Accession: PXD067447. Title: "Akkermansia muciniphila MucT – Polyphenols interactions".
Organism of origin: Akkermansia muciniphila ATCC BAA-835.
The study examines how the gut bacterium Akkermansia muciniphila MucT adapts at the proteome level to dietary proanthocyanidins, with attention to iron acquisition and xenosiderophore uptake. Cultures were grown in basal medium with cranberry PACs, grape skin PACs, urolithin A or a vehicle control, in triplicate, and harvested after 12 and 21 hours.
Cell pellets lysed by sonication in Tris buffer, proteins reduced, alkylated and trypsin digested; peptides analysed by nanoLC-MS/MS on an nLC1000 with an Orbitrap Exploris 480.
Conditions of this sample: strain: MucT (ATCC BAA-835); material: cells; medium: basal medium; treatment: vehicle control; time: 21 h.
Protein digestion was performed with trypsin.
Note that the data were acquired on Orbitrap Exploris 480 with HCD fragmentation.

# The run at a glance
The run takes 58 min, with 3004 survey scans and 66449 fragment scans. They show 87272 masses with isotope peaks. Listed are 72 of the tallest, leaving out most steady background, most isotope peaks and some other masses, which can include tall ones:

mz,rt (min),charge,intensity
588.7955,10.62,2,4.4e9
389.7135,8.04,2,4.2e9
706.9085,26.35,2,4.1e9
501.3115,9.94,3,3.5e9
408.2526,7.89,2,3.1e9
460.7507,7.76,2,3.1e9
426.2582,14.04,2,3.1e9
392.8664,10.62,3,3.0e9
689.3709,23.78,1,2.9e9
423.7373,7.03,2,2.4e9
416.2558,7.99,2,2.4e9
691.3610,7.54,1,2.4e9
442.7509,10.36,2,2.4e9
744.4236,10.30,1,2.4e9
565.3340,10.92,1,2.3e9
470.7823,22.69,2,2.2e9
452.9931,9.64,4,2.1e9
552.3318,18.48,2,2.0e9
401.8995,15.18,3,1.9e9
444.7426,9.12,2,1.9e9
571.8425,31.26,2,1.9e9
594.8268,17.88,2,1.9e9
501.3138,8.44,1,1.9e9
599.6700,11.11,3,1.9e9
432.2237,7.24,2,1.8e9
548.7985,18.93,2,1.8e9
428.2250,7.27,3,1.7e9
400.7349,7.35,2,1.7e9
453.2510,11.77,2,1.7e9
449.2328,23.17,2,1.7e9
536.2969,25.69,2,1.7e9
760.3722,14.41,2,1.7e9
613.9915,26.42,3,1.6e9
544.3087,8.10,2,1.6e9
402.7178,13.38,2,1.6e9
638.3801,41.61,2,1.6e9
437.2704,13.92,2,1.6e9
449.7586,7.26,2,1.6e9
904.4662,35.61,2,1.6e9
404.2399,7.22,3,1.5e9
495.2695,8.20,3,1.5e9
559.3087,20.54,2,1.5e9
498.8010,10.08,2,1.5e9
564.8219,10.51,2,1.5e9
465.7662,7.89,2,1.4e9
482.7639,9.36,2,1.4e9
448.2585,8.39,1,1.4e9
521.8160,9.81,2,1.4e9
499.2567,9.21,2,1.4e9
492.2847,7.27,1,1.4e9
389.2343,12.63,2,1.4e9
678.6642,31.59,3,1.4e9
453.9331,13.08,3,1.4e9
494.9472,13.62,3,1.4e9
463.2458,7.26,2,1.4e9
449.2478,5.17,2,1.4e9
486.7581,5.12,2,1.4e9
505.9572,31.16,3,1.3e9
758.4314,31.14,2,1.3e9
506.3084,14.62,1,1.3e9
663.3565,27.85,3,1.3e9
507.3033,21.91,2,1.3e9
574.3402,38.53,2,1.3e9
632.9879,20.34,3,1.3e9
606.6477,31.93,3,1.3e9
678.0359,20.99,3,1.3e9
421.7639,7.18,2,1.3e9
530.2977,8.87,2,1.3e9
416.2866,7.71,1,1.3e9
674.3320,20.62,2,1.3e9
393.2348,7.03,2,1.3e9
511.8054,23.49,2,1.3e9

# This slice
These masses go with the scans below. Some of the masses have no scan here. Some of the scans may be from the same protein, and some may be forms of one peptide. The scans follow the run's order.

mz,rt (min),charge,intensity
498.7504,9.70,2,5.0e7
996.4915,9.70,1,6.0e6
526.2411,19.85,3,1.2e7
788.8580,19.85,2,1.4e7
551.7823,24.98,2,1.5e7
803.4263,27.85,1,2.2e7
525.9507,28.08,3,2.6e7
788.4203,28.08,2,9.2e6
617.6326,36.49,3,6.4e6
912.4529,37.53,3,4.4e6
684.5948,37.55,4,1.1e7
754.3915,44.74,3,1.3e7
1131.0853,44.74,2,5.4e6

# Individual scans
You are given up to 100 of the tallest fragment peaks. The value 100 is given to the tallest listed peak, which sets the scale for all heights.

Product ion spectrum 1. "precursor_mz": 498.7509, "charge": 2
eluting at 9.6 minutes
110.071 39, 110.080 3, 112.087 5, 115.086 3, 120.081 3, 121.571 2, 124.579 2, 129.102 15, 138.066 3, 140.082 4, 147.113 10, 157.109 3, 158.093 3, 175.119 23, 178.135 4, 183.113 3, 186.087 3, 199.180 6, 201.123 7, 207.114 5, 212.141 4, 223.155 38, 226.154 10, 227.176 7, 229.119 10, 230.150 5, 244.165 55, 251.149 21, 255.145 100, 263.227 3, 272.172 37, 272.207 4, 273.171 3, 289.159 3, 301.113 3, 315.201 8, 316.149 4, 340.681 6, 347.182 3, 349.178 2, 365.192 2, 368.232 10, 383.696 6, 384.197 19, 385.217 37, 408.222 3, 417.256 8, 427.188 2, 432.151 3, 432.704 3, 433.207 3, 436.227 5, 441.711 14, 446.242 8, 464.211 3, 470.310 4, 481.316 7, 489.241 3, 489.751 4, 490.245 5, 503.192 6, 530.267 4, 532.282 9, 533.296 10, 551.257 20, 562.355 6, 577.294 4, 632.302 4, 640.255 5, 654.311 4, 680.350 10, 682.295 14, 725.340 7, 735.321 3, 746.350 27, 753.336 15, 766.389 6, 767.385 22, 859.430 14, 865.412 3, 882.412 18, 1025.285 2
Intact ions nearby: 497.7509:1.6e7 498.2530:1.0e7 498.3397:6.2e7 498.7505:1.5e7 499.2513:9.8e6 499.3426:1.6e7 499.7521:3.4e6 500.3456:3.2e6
Ions assigned:
imm H	110.071
y1-H2O	129.102
y1	147.113
a2	223.155
y2-H2O	226.154
y2	244.165
b2	251.149
int. NAD	301.113
y3	315.201
b3-H2O	347.182
b3	365.192
int. NADM	432.151
b4	436.227
y4	446.242
precursor-H2O 2+	489.751
b5	551.257
y6	632.302
b6	682.295
a7	725.340
b7-H2O	735.321
y7	746.350
b7	753.336
y8	859.430
Rank 1: HINADMAPK [firm]
From: Phosphopantetheine adenylyltransferase (coaD, B2UMK0)

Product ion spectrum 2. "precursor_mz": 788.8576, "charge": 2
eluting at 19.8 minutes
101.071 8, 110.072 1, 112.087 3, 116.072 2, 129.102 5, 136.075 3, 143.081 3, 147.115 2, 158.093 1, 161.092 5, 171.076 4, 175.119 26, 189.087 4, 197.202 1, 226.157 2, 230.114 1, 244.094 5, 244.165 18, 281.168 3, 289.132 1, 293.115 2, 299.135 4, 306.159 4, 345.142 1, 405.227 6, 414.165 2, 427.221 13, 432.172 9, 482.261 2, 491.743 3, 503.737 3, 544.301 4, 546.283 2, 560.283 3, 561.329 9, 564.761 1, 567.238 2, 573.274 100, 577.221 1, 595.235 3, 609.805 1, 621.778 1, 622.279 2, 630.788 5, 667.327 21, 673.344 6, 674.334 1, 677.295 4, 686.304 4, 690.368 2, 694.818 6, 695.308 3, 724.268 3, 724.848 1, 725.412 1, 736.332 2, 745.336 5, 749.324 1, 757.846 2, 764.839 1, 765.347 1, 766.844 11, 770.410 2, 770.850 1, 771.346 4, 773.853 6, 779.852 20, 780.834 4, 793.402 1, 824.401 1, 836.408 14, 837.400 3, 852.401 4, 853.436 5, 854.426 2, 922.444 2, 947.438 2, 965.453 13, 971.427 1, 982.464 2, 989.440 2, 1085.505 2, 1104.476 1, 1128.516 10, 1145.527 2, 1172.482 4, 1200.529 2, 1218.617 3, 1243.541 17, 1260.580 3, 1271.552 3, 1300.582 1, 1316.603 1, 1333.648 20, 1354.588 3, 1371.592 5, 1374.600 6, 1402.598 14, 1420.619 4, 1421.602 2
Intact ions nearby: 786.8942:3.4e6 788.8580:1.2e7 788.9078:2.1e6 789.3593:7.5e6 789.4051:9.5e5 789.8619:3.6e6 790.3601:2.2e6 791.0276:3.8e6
Ions assigned:
imm Q	101.071
imm R-NH3	112.087
imm Y	136.075
y1-NH3	158.093
a2	161.092
b2-H2O	171.076
y1	175.119
b2	189.087
int. TQ	230.114
int. QD	244.094
y2-NH3	289.132
int. YE	293.115
b3-H2O	299.135
y2	306.159
int. TQD	345.142
y3	405.227
b4-H2O	414.165
y6 2+	427.221
b4	432.172
y7 2+	491.743
y4-NH3	544.301
y4	561.329
y8-NH3 2+	564.761
a5	567.238
y8 2+	573.274
b5-H2O	577.221
b5	595.235
y9-H2O 2+	621.778
y9-NH3 2+	622.279
y9 2+	630.788
y5-NH3	673.344
y10-NH3 2+	686.304
y5	690.368
y10 2+	694.818
y11-H2O 2+	736.332
y11 2+	745.336
precursor-H2O 2+	779.852
y6-NH3	836.408
y6	853.436
y7-NH3	965.453
y8-NH3	1128.516
y8	1145.527
b9	1172.482
y9-NH3	1243.541
y9	1260.580
b10	1271.552
y10-NH3	1371.592
a11	1374.600
b11	1402.598
Rank 1: STQDYEYERVMR [firm]
From: Phosphopantetheine adenylyltransferase (coaD, B2UMK0)

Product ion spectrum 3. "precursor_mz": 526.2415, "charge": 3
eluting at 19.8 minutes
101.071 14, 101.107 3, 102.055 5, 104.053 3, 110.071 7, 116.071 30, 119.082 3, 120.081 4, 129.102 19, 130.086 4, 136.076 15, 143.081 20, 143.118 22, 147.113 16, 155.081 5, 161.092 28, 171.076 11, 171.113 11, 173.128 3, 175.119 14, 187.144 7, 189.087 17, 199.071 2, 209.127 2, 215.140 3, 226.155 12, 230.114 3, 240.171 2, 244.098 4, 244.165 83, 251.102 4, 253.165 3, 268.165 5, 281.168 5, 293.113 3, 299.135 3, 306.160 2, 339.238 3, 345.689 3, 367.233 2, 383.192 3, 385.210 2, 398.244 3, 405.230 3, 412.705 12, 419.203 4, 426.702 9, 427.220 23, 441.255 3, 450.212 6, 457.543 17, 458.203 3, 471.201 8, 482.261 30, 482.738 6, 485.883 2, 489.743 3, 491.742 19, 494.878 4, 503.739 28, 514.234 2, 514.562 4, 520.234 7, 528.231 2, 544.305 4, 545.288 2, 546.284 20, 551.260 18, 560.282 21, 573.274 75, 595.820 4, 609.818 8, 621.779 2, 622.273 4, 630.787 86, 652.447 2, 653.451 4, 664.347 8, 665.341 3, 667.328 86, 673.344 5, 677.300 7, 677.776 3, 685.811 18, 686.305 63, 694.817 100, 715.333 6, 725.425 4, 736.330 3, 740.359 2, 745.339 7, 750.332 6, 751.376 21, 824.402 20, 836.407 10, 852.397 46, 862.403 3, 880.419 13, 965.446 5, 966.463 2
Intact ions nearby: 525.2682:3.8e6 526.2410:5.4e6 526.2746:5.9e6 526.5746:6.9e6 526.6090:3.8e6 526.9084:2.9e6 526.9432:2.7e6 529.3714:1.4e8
Same neutral mass as scan 2, in a different charge state and at about the same time. The peaks in common include scan 2's y2, y3, y6 2+, y7 2+, y8 2+, y9 2+, y10 2+ and y11 2+.
Ions assigned:
imm Q	101.071
imm E	102.055
imm M	104.053
imm Y	136.076
a2	161.092
b2-H2O	171.076
y1	175.119
b2	189.087
int. TQ	230.114
y4 2+	281.168
int. YE	293.113
b3-H2O	299.135
y2	306.160
y5 2+	345.689
y3	405.230
y6 2+	427.220
y7-H2O 2+	482.738
y7 2+	491.742
precursor-H2O 3+	520.234
y4-NH3	544.305
y8 2+	573.274
y9-H2O 2+	621.779
y9-NH3 2+	622.273
y9 2+	630.787
y5-NH3	673.344
y10-H2O 2+	685.811
y10-NH3 2+	686.305
y10 2+	694.817
y11-H2O 2+	736.330
y11 2+	745.339
y6-NH3	836.407
y7-NH3	965.446
Rank 1: STQDYEYERVMR [firm]
From: Phosphopantetheine adenylyltransferase (coaD, B2UMK0)

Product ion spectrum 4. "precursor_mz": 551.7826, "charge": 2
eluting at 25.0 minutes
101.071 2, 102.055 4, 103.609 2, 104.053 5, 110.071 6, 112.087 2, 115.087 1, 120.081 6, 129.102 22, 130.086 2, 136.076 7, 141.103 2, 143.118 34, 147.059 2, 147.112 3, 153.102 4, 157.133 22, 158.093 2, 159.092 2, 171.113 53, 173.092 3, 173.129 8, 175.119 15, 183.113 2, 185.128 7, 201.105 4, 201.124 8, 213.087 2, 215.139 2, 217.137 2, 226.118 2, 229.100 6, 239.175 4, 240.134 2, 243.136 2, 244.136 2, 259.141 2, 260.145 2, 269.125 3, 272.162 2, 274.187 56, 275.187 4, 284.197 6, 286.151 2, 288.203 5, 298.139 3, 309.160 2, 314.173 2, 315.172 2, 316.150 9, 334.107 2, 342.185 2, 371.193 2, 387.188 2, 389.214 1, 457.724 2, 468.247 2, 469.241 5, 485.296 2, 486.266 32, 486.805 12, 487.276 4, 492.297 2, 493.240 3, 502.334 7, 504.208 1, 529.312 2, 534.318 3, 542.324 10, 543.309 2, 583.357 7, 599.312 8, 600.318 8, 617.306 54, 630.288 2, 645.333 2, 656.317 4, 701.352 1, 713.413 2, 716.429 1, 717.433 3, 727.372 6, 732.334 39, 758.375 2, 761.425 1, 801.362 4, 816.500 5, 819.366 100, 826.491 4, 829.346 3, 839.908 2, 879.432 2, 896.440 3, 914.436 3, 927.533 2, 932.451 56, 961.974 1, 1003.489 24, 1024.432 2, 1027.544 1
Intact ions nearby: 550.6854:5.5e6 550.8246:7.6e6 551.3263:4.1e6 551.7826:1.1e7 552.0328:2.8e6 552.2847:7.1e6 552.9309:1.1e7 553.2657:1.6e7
Ions assigned:
imm M	104.053
imm R-NH3	112.087
a2	143.118
b2-H2O	153.102
int. AL-CO	157.133
y1-NH3	158.093
b2	171.113
int. LS-CO	173.129
y1	175.119
int. LS-H2O	183.113
int. AL	185.128
int. MP-CO	201.105
int. LS	201.124
int. PD	213.087
int. MP	229.100
int. ALS	272.162
y2	274.187
b3	284.197
int. LSD-H2O	298.139
y5 2+	309.160
int. LSD	316.150
int. SDM	334.107
int. ALSD	387.188
y3	389.214
y8-H2O 2+	457.724
b5-H2O	468.247
y4-NH3	469.241
y9-H2O 2+	493.240
y6	732.334
y7-H2O	801.362
y7	819.366
y8-H2O	914.436
y8	932.451
y9	1003.489
Rank 1: VALSDMPDVR [firm]
From: Phosphopantetheine adenylyltransferase (coaD, B2UMK0)

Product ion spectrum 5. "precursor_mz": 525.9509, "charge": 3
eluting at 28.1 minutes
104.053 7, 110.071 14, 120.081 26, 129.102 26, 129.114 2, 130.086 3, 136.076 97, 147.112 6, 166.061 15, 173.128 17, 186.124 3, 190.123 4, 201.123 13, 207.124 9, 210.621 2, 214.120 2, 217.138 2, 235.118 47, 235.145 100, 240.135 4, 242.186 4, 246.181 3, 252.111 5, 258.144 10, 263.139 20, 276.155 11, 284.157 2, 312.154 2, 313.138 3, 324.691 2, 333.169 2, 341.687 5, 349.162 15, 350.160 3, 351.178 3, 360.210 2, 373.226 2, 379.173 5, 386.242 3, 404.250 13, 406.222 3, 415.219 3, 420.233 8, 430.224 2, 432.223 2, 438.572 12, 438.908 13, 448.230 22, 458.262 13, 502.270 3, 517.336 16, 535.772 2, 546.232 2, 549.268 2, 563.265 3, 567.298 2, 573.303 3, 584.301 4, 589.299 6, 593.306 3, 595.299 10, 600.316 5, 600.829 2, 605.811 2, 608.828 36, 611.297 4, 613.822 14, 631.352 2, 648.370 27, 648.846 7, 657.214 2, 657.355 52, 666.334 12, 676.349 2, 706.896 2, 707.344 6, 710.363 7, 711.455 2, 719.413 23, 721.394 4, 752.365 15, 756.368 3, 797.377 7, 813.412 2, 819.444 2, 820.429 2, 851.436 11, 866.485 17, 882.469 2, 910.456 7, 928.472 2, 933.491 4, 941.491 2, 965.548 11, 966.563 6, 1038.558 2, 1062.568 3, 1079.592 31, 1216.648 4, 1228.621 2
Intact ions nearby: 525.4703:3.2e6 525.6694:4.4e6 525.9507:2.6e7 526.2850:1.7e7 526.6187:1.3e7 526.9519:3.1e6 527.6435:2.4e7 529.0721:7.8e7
Ions assigned:
imm M	104.053
imm H	110.071
imm F	120.081
y1-H2O	129.102
y1-NH3	130.086
imm Y	136.076
y1	147.112
int. NV-CO	186.124
int. PH-CO	207.124
int. NV	214.120
int. PH	235.118
a2	235.145
int. LK	242.186
int. HN	252.111
y2-H2O	258.144
b2	263.139
y2	276.155
y5 2+	324.691
int. PHN	349.162
int. HNV	351.178
y6 2+	360.210
int. MLK	373.226
y3-H2O	386.242
y3	404.250
y10 3+	406.222
int. NVFA	432.223
y11 3+	438.572
y11 3+ 13C	438.908
int. VPHN	448.230
int. MLKE	502.270
y4	517.336
int. PHNVF	595.299
y10-NH3 2+	600.316
y10 2+	608.828
b5	611.297
y5-NH3	631.352
y5	648.370
y11-NH3 2+	648.846
y11 2+	657.355
int. PHNVFA	666.334
y12 2+	706.896
b6	710.363
y6	719.413
y7	866.485
b8-H2O	910.456
b8	928.472
y8	965.548
y9-NH3	1062.568
y9	1079.592
y10	1216.648
Rank 1: YVPHNVFAMLKEK [firm]
From: Phosphopantetheine adenylyltransferase (coaD, B2UMK0)

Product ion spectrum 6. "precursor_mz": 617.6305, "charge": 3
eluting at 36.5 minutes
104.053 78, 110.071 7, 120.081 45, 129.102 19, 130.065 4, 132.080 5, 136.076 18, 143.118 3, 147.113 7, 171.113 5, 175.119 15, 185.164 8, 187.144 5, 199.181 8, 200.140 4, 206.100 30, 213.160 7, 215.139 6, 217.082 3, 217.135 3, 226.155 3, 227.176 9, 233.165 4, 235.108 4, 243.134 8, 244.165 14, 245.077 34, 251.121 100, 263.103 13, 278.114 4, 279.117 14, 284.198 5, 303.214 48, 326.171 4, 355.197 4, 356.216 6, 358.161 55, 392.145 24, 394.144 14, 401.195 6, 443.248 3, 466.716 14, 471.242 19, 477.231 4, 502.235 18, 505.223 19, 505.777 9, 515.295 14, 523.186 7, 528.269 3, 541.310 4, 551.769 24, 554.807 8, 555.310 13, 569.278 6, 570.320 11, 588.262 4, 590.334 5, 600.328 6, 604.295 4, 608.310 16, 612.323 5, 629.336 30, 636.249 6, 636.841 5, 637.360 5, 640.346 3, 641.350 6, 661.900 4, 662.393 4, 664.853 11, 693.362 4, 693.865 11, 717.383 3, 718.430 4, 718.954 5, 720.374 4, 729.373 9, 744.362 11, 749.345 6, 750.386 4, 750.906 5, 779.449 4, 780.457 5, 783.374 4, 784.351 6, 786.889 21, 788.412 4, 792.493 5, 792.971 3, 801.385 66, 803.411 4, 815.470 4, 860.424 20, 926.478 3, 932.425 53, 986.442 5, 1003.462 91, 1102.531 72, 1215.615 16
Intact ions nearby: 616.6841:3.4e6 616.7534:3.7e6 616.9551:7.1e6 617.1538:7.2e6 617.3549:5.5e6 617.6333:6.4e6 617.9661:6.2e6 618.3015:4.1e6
Ions assigned:
imm M	104.053
imm F	120.081
int. VA-CO	143.118
int. VA	171.113
y1	175.119
int. IV-CO	185.164
int. LI-CO	199.181
int. IV	213.160
int. EL-CO	215.139
int. DE-CO	217.082
int. LI	227.176
int. FD-CO	235.108
int. EL	243.134
int. DE	245.077
a2	251.121
int. FD	263.103
b2	279.117
int. IVA	284.198
y2	303.214
int. ELI	356.216
int. DEL	358.161
int. FDE	392.145
b3	394.144
y7 2+	401.195
y8 2+	466.716
int. DELI	471.242
y9 2+	502.235
y4	515.295
b4	523.186
y10 2+	551.769
y11 2+	608.310
y5	629.336
y12 2+	664.853
y13-H2O 2+	720.374
y13 2+	729.373
y6	744.362
y7-H2O	783.374
y7-NH3	784.351
y14 2+	786.889
y7	801.385
y15 2+	860.424
y8	932.425
y9-NH3	986.442
y9	1003.462
y10	1102.531
y11	1215.615
Rank 1: MFDELIVAMGDNPDKR [firm]
From: Phosphopantetheine adenylyltransferase (coaD, B2UMK0)

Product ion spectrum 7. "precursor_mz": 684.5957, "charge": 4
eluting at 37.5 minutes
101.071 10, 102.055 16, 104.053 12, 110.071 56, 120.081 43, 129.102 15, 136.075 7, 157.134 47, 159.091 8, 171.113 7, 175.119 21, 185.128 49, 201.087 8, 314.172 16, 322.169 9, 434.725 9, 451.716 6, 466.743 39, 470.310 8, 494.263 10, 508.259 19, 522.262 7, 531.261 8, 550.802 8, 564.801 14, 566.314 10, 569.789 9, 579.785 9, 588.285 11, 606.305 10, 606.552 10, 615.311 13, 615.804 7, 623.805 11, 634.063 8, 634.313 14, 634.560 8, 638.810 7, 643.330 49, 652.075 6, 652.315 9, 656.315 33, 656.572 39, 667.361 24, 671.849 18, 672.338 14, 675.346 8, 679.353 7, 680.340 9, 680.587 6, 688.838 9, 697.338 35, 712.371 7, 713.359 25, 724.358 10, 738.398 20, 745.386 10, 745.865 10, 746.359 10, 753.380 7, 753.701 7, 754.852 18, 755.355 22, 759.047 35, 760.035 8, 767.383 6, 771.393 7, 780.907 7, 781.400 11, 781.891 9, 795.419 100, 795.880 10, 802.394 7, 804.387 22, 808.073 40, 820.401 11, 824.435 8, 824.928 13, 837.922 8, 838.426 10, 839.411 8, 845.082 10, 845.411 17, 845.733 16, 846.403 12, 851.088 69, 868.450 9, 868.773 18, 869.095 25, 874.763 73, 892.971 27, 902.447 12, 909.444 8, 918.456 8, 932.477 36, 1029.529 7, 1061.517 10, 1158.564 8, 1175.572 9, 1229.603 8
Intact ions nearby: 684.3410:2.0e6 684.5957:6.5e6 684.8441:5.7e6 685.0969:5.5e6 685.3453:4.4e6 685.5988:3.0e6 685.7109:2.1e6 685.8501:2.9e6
Ions assigned:
imm E	102.055
imm M	104.053
imm H	110.071
imm F	120.081
a2	157.134
y1	175.119
b2	185.128
int. AE	201.087
b3	314.172
b7 2+	434.725
y8 2+	466.743
b8 2+	508.259
y9-H2O 2+	522.262
y9 2+	531.261
b9 2+	564.801
y4	566.314
y10 2+	588.285
y20 4+	606.305
y20 4+ 13C	606.552
y11 2+	623.805
y5	667.361
b11 2+	671.849
y17 3+	675.346
precursor-NH3 4+	680.340
precursor-NH3 4+ 13C	680.587
y12 2+	697.338
y18 3+	713.359
y6	738.398
b12 2+	745.386
y13 2+	754.852
y13 2+ 13C	755.355
y19 3+	759.047
b13 2+	780.907
y7	795.419
y14-NH3 2+	795.880
y14 2+	804.387
y20 3+	808.073
b14 2+	837.922
b14 2+ 13C	838.426
y21 3+	851.088
b7	868.450
y22 3+	874.763
b15 2+	902.447
y8	932.477
y9	1061.517
y10	1175.572
Rank 1: IAEFHNRFLVDFANEHGATFMLR [firm]
From: Phosphopantetheine adenylyltransferase (coaD, B2UMK0)

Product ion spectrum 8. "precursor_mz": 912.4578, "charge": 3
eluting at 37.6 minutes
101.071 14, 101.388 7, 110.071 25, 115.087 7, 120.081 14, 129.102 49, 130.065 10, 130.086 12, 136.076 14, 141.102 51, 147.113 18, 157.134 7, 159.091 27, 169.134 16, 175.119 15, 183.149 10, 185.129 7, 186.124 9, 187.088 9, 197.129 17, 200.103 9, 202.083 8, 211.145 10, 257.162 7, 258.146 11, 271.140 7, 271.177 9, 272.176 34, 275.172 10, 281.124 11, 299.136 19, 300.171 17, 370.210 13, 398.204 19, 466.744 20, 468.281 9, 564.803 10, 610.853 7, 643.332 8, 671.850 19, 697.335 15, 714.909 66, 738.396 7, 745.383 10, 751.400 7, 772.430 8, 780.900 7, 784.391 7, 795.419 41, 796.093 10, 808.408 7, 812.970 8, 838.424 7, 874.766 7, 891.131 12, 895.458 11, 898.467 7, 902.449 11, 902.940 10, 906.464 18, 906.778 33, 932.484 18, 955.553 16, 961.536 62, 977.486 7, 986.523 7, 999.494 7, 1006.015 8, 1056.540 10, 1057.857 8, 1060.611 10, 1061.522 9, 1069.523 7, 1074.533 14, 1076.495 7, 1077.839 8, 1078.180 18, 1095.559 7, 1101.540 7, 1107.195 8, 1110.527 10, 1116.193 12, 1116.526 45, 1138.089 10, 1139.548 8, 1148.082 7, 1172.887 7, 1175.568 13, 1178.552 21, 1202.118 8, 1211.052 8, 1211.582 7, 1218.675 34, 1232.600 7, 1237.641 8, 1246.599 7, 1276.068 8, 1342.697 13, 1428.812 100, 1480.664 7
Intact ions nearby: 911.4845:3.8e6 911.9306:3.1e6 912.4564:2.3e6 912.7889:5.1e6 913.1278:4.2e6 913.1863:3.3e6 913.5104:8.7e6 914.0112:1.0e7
Same neutral mass as scan 7, in a different charge state and at about the same time. Shared peaks include that scan's y6, y7, y8, y8 2+, y9, y10, y12 2+ and y22 3+.
Ions assigned:
imm H	110.071
imm F	120.081
a2	157.134
y1	175.119
b2	185.129
y2-NH3	271.177
y8 2+	466.744
b9 2+	564.803
b11 2+	671.850
y12 2+	697.335
y6	738.396
b12 2+	745.383
b13 2+	780.900
y7	795.419
y22 3+	874.766
b15 2+	902.449
precursor-H2O 3+	906.464
precursor-NH3 3+	906.778
y8	932.484
b17 2+	999.494
y9	1061.522
y18 2+	1069.523
y10	1175.568
y20 2+	1211.582
y11	1246.599
b11	1342.697
Rank 1: IAEFHNRFLVDFANEHGATFMLR [firm]
From: Phosphopantetheine adenylyltransferase (coaD, B2UMK0)

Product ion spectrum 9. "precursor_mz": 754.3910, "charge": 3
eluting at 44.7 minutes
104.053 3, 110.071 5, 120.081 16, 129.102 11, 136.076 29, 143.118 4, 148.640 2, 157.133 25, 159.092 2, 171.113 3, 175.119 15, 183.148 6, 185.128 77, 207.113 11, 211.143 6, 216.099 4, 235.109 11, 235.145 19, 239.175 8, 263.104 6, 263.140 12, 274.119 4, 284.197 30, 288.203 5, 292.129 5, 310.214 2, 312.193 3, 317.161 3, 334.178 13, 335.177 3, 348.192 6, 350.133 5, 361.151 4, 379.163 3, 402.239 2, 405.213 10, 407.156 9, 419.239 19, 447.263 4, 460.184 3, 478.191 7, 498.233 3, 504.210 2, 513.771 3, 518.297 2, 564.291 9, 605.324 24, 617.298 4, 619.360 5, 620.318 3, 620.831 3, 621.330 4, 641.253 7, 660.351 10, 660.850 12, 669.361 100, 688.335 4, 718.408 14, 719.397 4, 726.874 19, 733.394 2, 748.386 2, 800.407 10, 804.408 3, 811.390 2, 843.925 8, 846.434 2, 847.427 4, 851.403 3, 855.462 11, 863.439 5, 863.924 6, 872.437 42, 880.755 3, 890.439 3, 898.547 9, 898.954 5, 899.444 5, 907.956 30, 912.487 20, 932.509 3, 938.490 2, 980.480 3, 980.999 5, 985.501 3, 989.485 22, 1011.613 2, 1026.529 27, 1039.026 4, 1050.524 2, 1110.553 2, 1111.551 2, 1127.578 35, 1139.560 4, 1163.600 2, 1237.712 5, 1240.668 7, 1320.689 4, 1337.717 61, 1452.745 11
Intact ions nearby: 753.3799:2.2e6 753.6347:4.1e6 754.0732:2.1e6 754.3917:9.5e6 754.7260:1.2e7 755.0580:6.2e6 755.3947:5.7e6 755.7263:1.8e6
Ions assigned:
imm M	104.053
imm H	110.071
imm F	120.081
imm Y	136.076
int. AV-CO	143.118
a2	157.133
imm W	159.092
int. AV	171.113
y1	175.119
int. PL-CO	183.148
b2	185.128
int. YA-CO	207.113
int. PL	211.143
int. TN	216.099
int. YA	235.109
int. VY-CO	235.145
int. FD	263.104
int. VY	263.140
b3	284.197
y2	288.203
int. YAG	292.129
int. PLT	312.193
int. AVY	334.178
int. SFD	350.133
int. YAGS	379.163
int. AVYA	405.213
int. GSFD	407.156
y3	419.239
b4	447.263
y8 2+	513.771
b5	518.297
y9 2+	564.291
y4	605.324
int. PLTNGH	620.318
y10 2+	620.831
y10 2+ 13C	621.330
y11-H2O 2+	660.351
y11-NH3 2+	660.850
y11 2+	669.361
y5	718.408
y12 2+	726.874
precursor-H2O 3+	748.386
y13 2+	800.407
y14 2+	843.925
y6	855.462
y15-NH3 2+	863.924
y15 2+	872.437
y16-H2O 2+	898.954
y16-NH3 2+	899.444
y16 2+	907.956
y7	912.487
y17-H2O 2+	980.480
y17 2+	989.485
y8	1026.529
y18 2+	1039.026
y9-NH3	1110.553
y9-NH3 13C	1111.551
y9	1127.578
y10	1240.668
y11-NH3	1320.689
y11	1337.717
y12	1452.745
Rank 1: IAVYAGSFDPLTNGHLWMIR [firm]
From: Phosphopantetheine adenylyltransferase (coaD, B2UMK0)

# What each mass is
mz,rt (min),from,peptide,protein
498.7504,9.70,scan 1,HINADMAPK,coaD
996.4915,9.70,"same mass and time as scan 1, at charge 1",HINADMAPK,coaD
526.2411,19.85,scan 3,STQDYEYERVMR,coaD
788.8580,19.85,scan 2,STQDYEYERVMR,coaD
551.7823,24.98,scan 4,VALSDMPDVR,coaD
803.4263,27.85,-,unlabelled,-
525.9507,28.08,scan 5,YVPHNVFAMLKEK,coaD
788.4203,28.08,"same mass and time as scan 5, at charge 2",YVPHNVFAMLKEK,coaD
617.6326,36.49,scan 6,MFDELIVAMGDNPDKR,coaD
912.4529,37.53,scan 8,IAEFHNRFLVDFANEHGATFMLR,coaD
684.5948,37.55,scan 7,IAEFHNRFLVDFANEHGATFMLR,coaD
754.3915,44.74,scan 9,IAVYAGSFDPLTNGHLWMIR,coaD
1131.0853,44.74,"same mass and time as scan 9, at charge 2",IAVYAGSFDPLTNGHLWMIR,coaD

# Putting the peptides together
- Scans 1, 2, 3, 4, 5, 6, 7, 8 and 9: 7 peptides of Phosphopantetheine adenylyltransferase (coaD, B2UMK0). These scans cover residues 4-23, 28-43, 57-89, 93-113 and 149-161 of its 169 residues.